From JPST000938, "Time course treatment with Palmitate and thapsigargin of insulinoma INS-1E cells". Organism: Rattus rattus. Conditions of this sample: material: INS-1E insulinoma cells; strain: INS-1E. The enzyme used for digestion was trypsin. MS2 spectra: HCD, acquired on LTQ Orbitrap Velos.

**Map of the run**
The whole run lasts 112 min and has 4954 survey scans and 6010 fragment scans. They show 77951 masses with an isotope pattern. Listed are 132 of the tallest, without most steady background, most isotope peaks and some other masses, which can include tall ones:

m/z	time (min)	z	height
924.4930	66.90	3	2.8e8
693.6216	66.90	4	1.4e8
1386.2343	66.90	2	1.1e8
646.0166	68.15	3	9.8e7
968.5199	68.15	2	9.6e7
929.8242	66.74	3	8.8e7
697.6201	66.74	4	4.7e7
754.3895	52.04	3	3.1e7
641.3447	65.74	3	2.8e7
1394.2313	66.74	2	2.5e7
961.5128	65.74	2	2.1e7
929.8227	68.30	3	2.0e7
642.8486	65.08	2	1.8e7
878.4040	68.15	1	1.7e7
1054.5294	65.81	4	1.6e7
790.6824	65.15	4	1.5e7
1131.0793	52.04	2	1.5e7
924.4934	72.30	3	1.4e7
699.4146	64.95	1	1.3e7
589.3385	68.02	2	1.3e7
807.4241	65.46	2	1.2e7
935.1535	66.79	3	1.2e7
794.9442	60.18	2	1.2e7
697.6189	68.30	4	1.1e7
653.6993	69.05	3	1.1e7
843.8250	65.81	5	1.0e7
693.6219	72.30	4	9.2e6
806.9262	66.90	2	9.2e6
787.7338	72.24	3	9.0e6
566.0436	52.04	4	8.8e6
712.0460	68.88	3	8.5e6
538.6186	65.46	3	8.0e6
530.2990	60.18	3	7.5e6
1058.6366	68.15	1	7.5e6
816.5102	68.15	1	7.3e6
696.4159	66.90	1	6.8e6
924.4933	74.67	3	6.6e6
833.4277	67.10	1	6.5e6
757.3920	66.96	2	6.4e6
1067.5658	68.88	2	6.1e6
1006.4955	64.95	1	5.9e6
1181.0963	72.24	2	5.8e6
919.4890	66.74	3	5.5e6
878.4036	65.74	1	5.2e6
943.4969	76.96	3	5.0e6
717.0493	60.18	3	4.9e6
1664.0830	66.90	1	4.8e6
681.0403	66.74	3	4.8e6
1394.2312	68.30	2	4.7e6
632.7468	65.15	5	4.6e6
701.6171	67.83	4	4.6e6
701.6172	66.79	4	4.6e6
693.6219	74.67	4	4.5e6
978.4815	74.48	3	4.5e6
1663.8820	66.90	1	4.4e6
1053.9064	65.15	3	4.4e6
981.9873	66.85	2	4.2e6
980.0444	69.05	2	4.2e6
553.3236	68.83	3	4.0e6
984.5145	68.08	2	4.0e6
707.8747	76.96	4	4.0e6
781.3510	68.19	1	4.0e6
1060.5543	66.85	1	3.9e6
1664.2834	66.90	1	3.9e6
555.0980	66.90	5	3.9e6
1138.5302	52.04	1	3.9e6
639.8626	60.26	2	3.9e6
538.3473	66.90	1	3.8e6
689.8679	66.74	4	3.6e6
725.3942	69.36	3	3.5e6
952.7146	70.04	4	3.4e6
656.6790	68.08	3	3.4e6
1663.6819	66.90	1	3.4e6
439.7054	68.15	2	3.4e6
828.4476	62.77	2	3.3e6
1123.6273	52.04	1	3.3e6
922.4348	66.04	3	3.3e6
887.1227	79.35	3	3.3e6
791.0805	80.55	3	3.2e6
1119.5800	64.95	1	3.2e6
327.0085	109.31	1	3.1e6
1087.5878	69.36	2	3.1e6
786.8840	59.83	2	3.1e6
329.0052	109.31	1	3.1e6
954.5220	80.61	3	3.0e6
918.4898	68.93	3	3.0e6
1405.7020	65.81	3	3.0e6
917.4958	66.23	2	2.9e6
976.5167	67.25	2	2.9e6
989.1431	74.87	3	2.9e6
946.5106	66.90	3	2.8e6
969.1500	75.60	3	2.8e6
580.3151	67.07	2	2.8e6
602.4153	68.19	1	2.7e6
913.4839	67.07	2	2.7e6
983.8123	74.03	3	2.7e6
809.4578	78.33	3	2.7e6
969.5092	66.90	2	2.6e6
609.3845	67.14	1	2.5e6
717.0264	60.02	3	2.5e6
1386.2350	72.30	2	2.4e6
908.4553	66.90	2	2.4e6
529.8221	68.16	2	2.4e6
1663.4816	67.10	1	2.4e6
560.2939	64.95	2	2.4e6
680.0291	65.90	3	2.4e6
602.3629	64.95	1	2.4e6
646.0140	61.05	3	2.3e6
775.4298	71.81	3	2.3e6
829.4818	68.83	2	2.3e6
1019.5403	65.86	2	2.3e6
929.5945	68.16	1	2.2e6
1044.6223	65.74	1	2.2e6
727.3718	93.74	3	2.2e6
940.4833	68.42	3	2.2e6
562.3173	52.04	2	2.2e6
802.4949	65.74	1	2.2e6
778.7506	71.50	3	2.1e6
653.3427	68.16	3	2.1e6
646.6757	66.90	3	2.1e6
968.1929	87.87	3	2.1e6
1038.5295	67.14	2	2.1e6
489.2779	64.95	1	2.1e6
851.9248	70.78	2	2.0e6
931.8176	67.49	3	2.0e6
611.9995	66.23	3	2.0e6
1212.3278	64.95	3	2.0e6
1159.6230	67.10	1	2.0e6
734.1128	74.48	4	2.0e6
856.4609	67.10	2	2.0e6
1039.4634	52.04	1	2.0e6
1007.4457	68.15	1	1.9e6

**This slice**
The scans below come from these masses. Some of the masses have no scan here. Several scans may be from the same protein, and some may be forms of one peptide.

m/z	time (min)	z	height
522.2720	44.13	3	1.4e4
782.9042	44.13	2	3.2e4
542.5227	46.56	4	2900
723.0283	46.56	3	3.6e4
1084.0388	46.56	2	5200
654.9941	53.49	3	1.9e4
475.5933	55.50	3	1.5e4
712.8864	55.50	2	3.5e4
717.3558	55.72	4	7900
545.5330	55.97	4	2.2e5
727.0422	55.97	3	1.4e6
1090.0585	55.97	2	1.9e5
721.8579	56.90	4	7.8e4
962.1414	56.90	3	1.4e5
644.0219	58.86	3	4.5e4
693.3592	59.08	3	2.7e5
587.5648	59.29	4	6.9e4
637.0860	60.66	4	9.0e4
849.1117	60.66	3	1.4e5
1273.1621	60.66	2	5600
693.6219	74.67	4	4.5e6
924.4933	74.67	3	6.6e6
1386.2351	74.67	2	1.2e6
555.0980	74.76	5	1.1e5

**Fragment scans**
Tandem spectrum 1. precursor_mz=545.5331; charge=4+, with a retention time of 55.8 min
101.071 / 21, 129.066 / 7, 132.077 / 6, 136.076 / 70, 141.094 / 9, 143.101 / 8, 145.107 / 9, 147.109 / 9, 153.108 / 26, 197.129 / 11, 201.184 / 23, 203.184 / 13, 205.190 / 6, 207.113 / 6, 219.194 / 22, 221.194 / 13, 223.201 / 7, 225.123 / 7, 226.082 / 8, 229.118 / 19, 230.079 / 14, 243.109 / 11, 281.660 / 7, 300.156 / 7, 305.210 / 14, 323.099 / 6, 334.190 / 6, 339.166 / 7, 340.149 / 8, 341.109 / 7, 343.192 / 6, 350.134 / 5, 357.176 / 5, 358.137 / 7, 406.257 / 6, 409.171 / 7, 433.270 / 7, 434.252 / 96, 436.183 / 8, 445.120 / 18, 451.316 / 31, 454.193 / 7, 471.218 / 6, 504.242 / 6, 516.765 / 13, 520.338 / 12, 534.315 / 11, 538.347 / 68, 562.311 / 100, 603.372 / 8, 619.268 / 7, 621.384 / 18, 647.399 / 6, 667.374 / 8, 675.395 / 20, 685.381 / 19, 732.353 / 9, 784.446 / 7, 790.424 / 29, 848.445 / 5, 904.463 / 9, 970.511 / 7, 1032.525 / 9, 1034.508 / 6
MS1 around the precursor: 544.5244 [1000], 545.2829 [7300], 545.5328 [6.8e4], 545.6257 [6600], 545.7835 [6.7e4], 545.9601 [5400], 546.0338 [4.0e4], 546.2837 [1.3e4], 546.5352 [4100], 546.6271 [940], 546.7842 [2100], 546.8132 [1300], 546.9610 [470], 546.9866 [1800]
Putative IDs:
1. (itraq8)-EQLDNQLDAYM(ox)SK(itraq8) [99%]
From: Chromatin target of PRMT1 protein (Chtop, Q498T2, Rattus norvegicus)
Peak labels:
mz,ion
451.316,y1+
538.347,y2+
685.381,y3+
343.192,y3++
848.445,y4+
1034.508,y6+
434.252,b1+
562.311,b2+
675.395,b3+
790.424,b4+
904.463,b5+
1032.525,b6+
520.338,y2-H2O+
621.384,y3-CH4SO+
667.374,y3-H2O+
334.190,y3-H2O++
784.446,y4-CH4SO+
970.511,y6-CH4SO+
406.257,a1+
534.315,a2+
647.399,a3+
229.118,int. LD
230.079,int. DN
243.109,int. NQ
300.156,int. LDA
350.134,int. DAY
357.176,int. QLD
358.137,int. DNQ
471.218,int. QLDN
101.071,Imm-Q
136.076,Imm-Y
305.210,intact tag

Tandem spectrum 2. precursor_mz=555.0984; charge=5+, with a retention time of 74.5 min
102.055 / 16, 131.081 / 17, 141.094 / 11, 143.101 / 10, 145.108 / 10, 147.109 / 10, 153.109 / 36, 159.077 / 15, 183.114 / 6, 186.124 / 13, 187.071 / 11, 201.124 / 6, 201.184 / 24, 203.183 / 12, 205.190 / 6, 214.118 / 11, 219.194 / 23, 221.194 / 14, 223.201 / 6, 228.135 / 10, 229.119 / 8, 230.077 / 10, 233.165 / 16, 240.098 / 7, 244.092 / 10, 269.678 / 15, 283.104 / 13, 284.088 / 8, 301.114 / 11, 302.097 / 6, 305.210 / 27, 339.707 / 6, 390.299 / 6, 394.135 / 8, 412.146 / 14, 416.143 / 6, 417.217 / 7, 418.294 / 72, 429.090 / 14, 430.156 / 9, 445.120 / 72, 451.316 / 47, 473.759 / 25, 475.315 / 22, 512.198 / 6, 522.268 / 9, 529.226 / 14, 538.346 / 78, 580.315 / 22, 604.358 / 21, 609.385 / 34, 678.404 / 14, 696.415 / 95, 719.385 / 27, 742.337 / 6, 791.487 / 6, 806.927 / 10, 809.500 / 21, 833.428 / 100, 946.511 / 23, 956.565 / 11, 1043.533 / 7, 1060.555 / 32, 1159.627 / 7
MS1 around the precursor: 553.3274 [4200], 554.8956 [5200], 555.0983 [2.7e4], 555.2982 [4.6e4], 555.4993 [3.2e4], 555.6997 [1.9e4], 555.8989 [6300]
Putative IDs:
1. (itraq8)-LGEDNINVVEGNEQFISASK(itraq8) [99%]
From: Serine protease 1 (PRSS1, P00760, Bos taurus), a common contaminant
Peak labels:
mz,ion
451.316,y1+
538.346,y2+
269.678,y2++
609.385,y3+
696.415,y4+
809.500,y5+
956.565,y6+
806.927,y12++
418.294,b1+
475.315,b2+
604.358,b3+
719.385,b4+
833.428,b5+
946.511,b6+
1060.555,b7+
1159.627,b8+
678.404,y4-H2O+
339.707,y4-H2O++
791.487,y5-H2O+
1043.533,b7-NH3+
390.299,a1+
131.081,int. SA-CO
159.077,int. SA
183.114,int. IS-H2O
186.124,int. NV-CO
187.071,int. GE
201.124,int. IS
214.118,int. NV
228.135,int. NI
229.119,int. VE
230.077,int. DN
244.092,int. NE
283.104,int. EGN-H2O
284.088,int. GED-H2O
301.114,int. EGN
302.097,int. GED
416.143,int. GEDN
430.156,int. EGNE
102.055,Imm-E
305.210,intact tag

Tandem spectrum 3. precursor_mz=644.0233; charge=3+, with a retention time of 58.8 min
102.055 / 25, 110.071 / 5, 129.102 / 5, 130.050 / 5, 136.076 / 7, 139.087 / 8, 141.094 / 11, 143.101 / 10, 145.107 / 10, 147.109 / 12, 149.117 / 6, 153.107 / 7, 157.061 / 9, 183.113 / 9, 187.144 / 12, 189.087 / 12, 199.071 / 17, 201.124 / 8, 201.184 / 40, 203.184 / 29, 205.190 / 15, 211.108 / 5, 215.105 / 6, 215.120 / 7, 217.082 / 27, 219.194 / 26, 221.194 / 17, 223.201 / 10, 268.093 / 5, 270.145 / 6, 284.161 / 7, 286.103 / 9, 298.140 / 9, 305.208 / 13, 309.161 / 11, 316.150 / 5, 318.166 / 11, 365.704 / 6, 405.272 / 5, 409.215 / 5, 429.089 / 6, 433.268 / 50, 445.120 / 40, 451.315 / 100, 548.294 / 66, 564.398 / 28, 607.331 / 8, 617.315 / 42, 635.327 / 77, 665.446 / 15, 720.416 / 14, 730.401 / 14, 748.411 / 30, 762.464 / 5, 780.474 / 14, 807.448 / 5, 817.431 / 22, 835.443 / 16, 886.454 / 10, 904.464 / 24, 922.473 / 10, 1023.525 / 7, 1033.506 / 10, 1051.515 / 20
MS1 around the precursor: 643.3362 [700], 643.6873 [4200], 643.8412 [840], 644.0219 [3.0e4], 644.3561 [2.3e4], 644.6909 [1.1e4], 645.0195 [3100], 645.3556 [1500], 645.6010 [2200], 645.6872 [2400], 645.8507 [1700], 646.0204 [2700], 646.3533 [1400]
Putative IDs:
1. (itraq8)-QDSLSSEVDTLK(itraq8) [99%]
From: Golgin A3 (Golga3, D3ZLD5, Rattus norvegicus)
Peak labels:
mz,ion
451.315,y1+
564.398,y2+
665.446,y3+
780.474,y4+
433.268,b1+
548.294,b2+
635.327,b3+
748.411,b4+
835.443,b5+
922.473,b6+
1051.515,b7+
762.464,y4-H2O+
617.315,b3-H2O+
730.401,b4-H2O+
817.431,b5-H2O+
904.464,b6-H2O+
1033.506,b7-H2O+
405.272,a1+
607.331,a3+
720.416,a4+
807.448,a5+
1023.525,a7+
183.113,int. SL-H2O
189.087,int. SE-CO
199.071,int. SE-H2O
201.124,int. SL
215.105,int. VD
217.082,int. SE
298.140,int. DSL-H2O
316.150,int. DSL
102.055,Imm-E
305.208,intact tag

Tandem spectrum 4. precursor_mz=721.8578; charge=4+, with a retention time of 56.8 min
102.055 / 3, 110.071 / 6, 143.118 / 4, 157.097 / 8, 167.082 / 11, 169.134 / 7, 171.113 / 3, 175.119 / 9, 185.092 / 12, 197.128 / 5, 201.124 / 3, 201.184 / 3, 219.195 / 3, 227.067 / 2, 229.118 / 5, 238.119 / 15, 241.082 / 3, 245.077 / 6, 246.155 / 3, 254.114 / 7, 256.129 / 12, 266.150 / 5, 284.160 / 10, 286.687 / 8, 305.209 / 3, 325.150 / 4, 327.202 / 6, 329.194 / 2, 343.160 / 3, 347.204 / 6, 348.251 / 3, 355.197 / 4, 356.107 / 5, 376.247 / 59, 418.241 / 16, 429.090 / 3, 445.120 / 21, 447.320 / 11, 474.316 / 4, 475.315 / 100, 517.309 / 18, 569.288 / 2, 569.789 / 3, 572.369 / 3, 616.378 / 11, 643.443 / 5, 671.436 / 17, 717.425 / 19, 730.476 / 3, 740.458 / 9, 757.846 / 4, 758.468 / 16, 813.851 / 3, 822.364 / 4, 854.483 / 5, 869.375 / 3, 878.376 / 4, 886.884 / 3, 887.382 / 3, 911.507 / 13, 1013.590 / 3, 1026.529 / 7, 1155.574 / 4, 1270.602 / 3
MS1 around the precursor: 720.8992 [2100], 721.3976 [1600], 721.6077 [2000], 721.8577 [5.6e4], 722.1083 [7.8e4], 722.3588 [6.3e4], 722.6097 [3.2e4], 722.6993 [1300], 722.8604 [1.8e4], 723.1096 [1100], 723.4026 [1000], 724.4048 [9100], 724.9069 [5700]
Putative IDs:
1. (itraq8)-AVPVSPSAVEEDEDEDGHTVVATAR [99%]
From: Tight junction protein ZO-1 (Tjp1, A0A0G2K2P5, Rattus norvegicus)
Peak labels:
mz,ion
175.119,y1+
246.155,y2+
347.204,y3+
418.241,y4+
517.309,y5+
616.378,y6+
717.425,y7+
854.483,y8+
911.507,y9+
1026.529,y10+
1155.574,y11+
1270.602,y12+
757.846,y14++
822.364,y15++
886.884,y16++
376.247,b1+
475.315,b2+
572.369,b3+
671.436,b4+
758.468,b5+
1013.590,b8+
329.194,y3-H2O+
569.288,y11-H2O++
813.851,y15-NH3++
878.376,y16-NH3++
740.458,b5-H2O+
348.251,a1+
447.320,a2+
643.443,a4+
730.476,a5+
143.118,int. AV-CO
157.097,int. SP-CO
167.082,int. SP-H2O
169.134,int. VP-CO
171.113,int. AV
185.092,int. SP
197.128,int. VP
201.124,int. TV
227.067,int. ED-H2O
229.118,int. VE
238.119,int. PSA-H2O
245.077,int. ED
256.129,int. PSA
266.150,int. PVS-H2O
284.160,int. PVS
343.160,int. SPSA
355.197,int. PSAV
102.055,Imm-E
110.071,Imm-H
305.209,intact tag
569.789,y11-H2O++ isotope
887.382,y16++ isotope

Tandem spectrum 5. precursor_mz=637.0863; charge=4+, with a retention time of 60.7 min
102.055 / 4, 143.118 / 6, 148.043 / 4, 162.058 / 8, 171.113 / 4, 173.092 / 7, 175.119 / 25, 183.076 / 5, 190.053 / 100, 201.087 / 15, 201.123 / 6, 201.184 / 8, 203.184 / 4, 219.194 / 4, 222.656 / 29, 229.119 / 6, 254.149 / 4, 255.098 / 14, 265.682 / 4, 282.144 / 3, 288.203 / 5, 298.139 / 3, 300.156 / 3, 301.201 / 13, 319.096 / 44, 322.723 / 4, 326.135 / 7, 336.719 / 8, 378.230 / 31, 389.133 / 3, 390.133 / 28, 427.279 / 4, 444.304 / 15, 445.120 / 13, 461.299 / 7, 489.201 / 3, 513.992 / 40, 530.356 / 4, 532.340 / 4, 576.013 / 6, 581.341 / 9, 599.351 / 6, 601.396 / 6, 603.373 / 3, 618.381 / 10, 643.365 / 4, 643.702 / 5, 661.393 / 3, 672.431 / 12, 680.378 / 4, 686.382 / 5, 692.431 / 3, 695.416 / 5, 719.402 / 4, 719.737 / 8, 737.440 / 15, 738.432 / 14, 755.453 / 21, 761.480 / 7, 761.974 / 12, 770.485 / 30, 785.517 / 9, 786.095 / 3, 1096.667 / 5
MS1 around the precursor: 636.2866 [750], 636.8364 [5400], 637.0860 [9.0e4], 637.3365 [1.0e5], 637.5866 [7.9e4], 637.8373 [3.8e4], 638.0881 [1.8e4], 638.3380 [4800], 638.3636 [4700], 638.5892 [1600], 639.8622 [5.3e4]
Putative IDs:
1. (ac)-M(ox)EAVESDADPK(itraq8)AAIPVDLRR [99%]
From: General transcription factor 3C polypeptide 5 (Gtf3c5, A1L1K6, Rattus norvegicus)
Peak labels:
mz,ion
175.119,y1+
444.304,y3+
222.656,y3++
755.453,y6+
378.230,y6++
770.485,y11++
513.992,y11+++
576.013,y13+++
643.365,y15+++
686.382,y16+++
719.402,y17+++
786.095,y19+++
190.053,b1+
319.096,b2+
390.133,b3+
489.201,b4+
427.279,y3-NH3+
737.440,y6-H2O+
738.432,y6-NH3+
761.480,y11-H2O++
761.974,y11-NH3++
255.098,b2-CH4SO+
326.135,b3-CH4SO+
162.058,a1+
143.118,int. AV-CO
171.113,int. AV
173.092,int. EA-CO
183.076,int. EA-H2O
201.087,int. EA
201.123,int. VE-CO
229.119,int. VE
282.144,int. EAV-H2O
300.156,int. EAV
389.133,int. SDAD
530.356,int. PK(itraq8)
581.341,int. PVDLR
601.396,int. PK(itraq8)A
672.431,int. PK(itraq8)AA
785.517,int. PK(itraq8)AAI
102.055,Imm-E
643.702,y15+++ isotope
719.737,y17+++ isotope

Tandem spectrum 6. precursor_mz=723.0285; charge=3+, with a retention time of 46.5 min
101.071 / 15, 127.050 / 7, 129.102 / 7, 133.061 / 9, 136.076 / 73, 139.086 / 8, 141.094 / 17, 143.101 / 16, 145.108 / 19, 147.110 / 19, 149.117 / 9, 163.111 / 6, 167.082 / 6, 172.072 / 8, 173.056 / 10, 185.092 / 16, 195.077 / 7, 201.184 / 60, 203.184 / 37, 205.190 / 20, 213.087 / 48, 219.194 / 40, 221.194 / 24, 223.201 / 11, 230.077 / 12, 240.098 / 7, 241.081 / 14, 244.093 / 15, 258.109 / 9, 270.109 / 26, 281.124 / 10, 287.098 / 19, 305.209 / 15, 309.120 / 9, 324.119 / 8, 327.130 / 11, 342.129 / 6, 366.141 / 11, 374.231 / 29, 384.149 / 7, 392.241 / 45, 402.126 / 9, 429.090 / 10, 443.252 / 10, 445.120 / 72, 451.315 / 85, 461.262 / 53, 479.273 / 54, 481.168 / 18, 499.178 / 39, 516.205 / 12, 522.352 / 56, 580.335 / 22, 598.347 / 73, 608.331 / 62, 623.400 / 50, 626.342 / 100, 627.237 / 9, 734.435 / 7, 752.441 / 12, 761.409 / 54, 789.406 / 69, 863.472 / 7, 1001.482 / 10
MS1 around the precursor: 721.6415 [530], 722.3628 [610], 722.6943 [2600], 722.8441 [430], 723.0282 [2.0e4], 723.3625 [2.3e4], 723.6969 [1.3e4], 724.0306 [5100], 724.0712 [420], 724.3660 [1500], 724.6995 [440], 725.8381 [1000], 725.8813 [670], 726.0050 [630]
Putative IDs:
1. (itraq8)-SSFYPDGGGDQETAK(itraq8) [99%]
From: Mitochondrial fission regulator (Q7TP73, Rattus norvegicus)
Peak labels:
mz,ion
451.315,y1+
522.352,y2+
623.400,y3+
752.441,y4+
392.241,b1+
479.273,b2+
626.342,b3+
789.406,b4+
1001.482,b6+
734.435,y4-H2O+
863.472,y5-NH3+
461.262,b2-H2O+
608.331,b3-H2O+
598.347,a3+
761.409,a4+
172.072,int. GGG
173.056,int. DG
185.092,int. PD-CO
213.087,int. PD
230.077,int. DGG
240.098,int. QE-H2O
244.093,int. DQ
258.109,int. QE
270.109,int. PDG
287.098,int. DGGG
327.130,int. PDGG
384.149,int. PDGGG
499.178,int. PDGGGD
101.071,Imm-Q
136.076,Imm-Y
305.209,intact tag

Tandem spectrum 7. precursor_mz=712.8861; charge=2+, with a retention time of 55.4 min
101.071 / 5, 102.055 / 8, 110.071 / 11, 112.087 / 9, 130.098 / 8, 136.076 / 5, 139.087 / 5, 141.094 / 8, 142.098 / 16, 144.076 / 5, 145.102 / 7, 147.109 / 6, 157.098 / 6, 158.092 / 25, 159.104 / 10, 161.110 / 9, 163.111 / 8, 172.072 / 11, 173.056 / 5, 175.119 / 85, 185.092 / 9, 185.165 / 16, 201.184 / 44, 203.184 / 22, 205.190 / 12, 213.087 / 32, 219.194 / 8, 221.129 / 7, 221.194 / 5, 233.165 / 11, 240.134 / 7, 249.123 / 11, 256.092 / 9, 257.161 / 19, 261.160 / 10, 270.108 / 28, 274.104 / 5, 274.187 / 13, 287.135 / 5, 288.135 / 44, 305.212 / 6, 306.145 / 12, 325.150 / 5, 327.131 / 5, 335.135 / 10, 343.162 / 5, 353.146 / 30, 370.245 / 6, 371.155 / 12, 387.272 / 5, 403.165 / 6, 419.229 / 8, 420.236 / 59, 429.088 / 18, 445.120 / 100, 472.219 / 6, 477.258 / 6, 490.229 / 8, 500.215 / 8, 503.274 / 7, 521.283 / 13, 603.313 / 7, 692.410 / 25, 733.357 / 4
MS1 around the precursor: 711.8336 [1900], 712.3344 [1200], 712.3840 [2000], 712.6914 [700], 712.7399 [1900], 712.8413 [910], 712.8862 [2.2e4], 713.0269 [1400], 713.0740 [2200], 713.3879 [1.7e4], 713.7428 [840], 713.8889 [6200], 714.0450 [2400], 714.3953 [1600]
Putative IDs:
1. (itraq8)-DTPDGTFLVR [99%]
From: Phosphatidylinositol 3-kinase regulatory subunit beta (Pik3r2, Q63788, Rattus norvegicus)
Peak labels:
mz,ion
175.119,y1+
274.187,y2+
387.272,y3+
692.410,y6+
503.274,y9++
420.236,b1+
521.283,b2+
733.357,b4+
158.092,y1-NH3+
257.161,y2-NH3+
370.245,y3-NH3+
256.092,int. DGT-H2O
270.108,int. PDG
274.104,int. DGT
288.135,int. GTF-H2O
306.145,int. GTF
371.155,int. TPDG
419.229,int. GTFL
112.087,Imm-R-NH3
305.212,intact tag

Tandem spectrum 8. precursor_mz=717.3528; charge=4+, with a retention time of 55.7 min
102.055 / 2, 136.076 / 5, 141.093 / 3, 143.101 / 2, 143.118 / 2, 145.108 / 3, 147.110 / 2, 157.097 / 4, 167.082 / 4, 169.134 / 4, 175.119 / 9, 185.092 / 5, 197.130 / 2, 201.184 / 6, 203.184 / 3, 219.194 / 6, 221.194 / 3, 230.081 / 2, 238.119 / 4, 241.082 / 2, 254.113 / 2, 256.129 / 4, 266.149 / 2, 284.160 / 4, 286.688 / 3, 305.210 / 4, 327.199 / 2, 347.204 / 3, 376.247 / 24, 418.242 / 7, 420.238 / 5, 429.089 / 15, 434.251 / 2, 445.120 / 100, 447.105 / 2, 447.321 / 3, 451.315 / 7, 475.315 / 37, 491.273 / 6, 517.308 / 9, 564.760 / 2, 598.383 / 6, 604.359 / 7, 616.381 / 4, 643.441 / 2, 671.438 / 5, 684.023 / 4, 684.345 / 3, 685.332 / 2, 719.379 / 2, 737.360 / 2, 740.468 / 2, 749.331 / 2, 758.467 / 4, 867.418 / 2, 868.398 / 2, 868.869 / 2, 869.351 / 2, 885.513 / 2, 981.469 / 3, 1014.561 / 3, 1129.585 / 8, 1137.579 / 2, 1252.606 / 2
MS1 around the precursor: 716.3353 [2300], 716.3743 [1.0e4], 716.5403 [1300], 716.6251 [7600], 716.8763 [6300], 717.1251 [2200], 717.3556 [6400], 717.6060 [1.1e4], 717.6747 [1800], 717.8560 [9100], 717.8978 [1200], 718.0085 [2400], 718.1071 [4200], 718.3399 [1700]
Putative IDs:
1. (itraq8)-AVPVSPSAVEEDEDEDGHT(-h2o)VVATAR [10%]
2. (itraq8)-AVPVSPSAVEEDEDED(-h2o)GHTVVATAR [10%]
3. (itraq8)-AVPVSPSAVEEDED(-h2o)EDGHTVVATAR [5%]
The fragments leave the site open.
From: Tight junction protein ZO-1 (Tjp1, A0A0G2K2P5, Rattus norvegicus), if the peptide is right
Peak labels, assuming the first:
mz,ion
175.119,y1+
347.204,y3+
418.242,y4+
517.308,y5+
616.381,y6+
1137.579,y11+
1252.606,y12+
376.247,b1+
475.315,b2+
671.438,b4+
758.467,b5+
598.383,y6-H2O+
868.869,y16-H2O++
869.351,y16-NH3++
740.468,b5-H2O+
447.321,a2+
643.441,a4+
238.119,int. PSA-H2O
256.129,int. PSA
266.149,int. PVS-H2O
284.160,int. PVS
102.055,Imm-E
305.210,intact tag

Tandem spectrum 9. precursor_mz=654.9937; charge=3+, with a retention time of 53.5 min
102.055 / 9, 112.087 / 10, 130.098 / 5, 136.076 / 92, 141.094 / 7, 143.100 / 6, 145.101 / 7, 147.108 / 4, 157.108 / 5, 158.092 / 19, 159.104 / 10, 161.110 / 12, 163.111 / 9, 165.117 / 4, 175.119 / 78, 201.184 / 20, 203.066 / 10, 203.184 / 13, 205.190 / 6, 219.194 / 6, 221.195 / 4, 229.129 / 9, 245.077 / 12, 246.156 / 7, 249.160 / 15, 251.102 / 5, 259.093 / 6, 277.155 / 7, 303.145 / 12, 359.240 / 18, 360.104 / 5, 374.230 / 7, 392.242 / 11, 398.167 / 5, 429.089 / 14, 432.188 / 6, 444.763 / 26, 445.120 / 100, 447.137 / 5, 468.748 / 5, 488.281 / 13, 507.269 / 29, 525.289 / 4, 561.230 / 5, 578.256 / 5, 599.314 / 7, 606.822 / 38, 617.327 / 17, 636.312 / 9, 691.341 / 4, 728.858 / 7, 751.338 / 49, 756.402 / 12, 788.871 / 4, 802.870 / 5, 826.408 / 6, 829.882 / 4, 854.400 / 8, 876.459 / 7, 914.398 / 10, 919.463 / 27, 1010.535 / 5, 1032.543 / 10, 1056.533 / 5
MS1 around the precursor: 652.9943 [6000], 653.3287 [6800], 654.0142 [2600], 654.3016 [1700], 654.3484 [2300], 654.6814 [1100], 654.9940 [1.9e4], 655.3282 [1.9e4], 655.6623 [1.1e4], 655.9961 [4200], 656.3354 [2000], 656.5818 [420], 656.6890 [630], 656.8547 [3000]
Putative IDs:
1. (itraq8)-SDEDYLYREELAR [99%]
From: NADPH--cytochrome P450 reductase (Por, P00388, Rattus norvegicus)
Peak labels:
mz,ion
175.119,y1+
246.156,y2+
359.240,y3+
488.281,y4+
617.327,y5+
468.748,y7++
525.289,y8++
606.822,y9++
728.858,y11++
392.242,b1+
507.269,b2+
636.312,b3+
751.338,b4+
914.398,b5+
802.870,b10++
157.108,y1-H2O+
158.092,y1-NH3+
229.129,y2-NH3+
599.314,y5-H2O+
756.402,y6-NH3+
919.463,y7-NH3+
1032.543,y8-NH3+
245.077,int. DE
249.160,int. YL-CO
259.093,int. EE
277.155,int. YL
360.104,int. DED
578.256,int. YREE
102.055,Imm-E
112.087,Imm-R-NH3
136.076,Imm-Y

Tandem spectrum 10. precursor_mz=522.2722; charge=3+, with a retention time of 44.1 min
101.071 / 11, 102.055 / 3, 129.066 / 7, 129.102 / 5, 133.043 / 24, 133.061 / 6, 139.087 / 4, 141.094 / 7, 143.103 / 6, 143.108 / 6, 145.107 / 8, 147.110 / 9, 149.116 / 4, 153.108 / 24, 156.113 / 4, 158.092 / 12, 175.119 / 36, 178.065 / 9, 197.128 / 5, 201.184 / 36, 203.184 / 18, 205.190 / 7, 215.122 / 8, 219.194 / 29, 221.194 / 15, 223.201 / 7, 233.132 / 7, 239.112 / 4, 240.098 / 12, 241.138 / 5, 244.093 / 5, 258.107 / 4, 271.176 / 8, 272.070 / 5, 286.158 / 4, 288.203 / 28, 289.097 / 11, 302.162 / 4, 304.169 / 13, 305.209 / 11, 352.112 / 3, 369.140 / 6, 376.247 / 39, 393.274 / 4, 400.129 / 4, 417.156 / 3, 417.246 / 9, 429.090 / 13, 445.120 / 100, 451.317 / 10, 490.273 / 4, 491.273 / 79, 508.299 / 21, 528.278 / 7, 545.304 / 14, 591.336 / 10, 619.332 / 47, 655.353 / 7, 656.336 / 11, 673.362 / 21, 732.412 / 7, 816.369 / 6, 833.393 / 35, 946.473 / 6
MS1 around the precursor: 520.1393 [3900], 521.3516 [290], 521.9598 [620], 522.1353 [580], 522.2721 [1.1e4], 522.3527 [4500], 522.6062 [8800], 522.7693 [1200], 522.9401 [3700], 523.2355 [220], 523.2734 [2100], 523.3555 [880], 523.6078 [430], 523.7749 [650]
Putative IDs:
1. (itraq8)-ADQLC(cam)QQELR [99%]
From: Peripherin (Prph, P21807, Rattus norvegicus)
Peak labels:
mz,ion
175.119,y1+
288.203,y2+
417.246,y3+
545.304,y4+
673.362,y5+
833.393,y6+
946.473,y7+
376.247,b1+
491.273,b2+
619.332,b3+
732.412,b4+
158.092,y1-NH3+
271.176,y2-NH3+
528.278,y4-NH3+
655.353,y5-H2O+
656.336,y5-NH3+
816.369,y6-NH3+
591.336,a3+
240.098,int. QE-H2O
244.093,int. DQ
258.107,int. QE
289.097,int. C(cam)Q
417.156,int. C(cam)QQ
101.071,Imm-Q
102.055,Imm-E
133.043,Imm-C(cam)
305.209,intact tag

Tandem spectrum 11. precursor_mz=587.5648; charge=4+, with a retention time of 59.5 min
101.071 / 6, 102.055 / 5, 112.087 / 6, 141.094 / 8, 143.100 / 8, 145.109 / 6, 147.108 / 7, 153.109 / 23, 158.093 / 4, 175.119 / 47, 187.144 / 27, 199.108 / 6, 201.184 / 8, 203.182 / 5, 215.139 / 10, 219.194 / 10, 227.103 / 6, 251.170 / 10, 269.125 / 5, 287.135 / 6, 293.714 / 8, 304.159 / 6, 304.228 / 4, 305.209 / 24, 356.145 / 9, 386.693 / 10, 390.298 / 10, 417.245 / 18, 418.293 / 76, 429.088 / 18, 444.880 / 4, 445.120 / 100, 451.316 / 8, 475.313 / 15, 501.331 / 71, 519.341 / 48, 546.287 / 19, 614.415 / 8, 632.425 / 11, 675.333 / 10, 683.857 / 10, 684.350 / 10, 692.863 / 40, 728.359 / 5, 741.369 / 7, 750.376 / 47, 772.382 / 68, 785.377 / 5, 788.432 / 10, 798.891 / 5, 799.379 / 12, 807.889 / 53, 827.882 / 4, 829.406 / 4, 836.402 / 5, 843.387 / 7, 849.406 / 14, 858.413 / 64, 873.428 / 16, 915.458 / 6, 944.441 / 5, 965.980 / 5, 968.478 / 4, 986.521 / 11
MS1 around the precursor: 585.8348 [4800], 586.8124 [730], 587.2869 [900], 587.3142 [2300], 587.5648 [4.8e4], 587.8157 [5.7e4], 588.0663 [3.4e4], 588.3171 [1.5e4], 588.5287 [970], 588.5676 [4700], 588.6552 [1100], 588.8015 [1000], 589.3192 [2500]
Putative IDs: unassigned

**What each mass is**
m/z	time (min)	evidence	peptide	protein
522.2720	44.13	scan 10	(itraq8)-ADQLC(cam)QQELR	Prph
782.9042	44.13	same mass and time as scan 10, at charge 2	(itraq8)-ADQLC(cam)QQELR	Prph
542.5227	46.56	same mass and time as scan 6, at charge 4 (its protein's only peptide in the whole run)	(itraq8)-SSFYPDGGGDQETAK(itraq8)	Mitochondrial fission regulator (Q7TP73) (rests on one peptide)
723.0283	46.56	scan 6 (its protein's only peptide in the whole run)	(itraq8)-SSFYPDGGGDQETAK(itraq8)	Mitochondrial fission regulator (Q7TP73) (rests on one peptide)
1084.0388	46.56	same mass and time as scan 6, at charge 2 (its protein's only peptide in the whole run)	(itraq8)-SSFYPDGGGDQETAK(itraq8)	Mitochondrial fission regulator (Q7TP73) (rests on one peptide)
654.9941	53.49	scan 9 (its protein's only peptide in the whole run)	(itraq8)-SDEDYLYREELAR	Por (rests on one peptide)
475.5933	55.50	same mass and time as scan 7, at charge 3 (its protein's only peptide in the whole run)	(itraq8)-DTPDGTFLVR	Pik3r2 (rests on one peptide)
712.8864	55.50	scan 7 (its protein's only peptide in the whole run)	(itraq8)-DTPDGTFLVR	Pik3r2 (rests on one peptide)
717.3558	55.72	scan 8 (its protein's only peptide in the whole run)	(itraq8)-AVPVSPSAVEEDEDEDGHT(-h2o)VVATAR (only a guess)	Tjp1, if the peptide is right (rests on one peptide)
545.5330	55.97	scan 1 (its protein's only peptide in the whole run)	(itraq8)-EQLDNQLDAYM(ox)SK(itraq8)	Chtop (rests on one peptide)
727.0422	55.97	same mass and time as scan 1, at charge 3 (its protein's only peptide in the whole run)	(itraq8)-EQLDNQLDAYM(ox)SK(itraq8)	Chtop (rests on one peptide)
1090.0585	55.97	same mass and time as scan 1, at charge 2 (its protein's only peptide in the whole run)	(itraq8)-EQLDNQLDAYM(ox)SK(itraq8)	Chtop (rests on one peptide)
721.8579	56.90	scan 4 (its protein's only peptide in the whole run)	(itraq8)-AVPVSPSAVEEDEDEDGHTVVATAR	Tjp1 (rests on one peptide)
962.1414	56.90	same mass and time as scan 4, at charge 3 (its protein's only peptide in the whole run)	(itraq8)-AVPVSPSAVEEDEDEDGHTVVATAR	Tjp1 (rests on one peptide)
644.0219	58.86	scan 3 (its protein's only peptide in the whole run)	(itraq8)-QDSLSSEVDTLK(itraq8)	Golga3 (rests on one peptide)
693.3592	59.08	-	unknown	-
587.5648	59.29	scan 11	unknown	-
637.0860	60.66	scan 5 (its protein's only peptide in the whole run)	(ac)-M(ox)EAVESDADPK(itraq8)AAIPVDLRR	Gtf3c5 (rests on one peptide)
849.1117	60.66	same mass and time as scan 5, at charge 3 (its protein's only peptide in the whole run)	(ac)-M(ox)EAVESDADPK(itraq8)AAIPVDLRR	Gtf3c5 (rests on one peptide)
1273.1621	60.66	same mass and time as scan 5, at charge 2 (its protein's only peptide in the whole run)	(ac)-M(ox)EAVESDADPK(itraq8)AAIPVDLRR	Gtf3c5 (rests on one peptide)
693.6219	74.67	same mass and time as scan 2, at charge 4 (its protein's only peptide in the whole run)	(itraq8)-LGEDNINVVEGNEQFISASK(itraq8)	PRSS1 of Bos taurus, a contaminant (rests on one peptide)
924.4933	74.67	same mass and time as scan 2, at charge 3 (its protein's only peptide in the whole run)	(itraq8)-LGEDNINVVEGNEQFISASK(itraq8)	PRSS1 of Bos taurus, a contaminant (rests on one peptide)
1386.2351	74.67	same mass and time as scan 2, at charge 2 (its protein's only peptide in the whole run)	(itraq8)-LGEDNINVVEGNEQFISASK(itraq8)	PRSS1 of Bos taurus, a contaminant (rests on one peptide)
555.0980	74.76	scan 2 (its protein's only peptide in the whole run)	(itraq8)-LGEDNINVVEGNEQFISASK(itraq8)	PRSS1 of Bos taurus, a contaminant (rests on one peptide)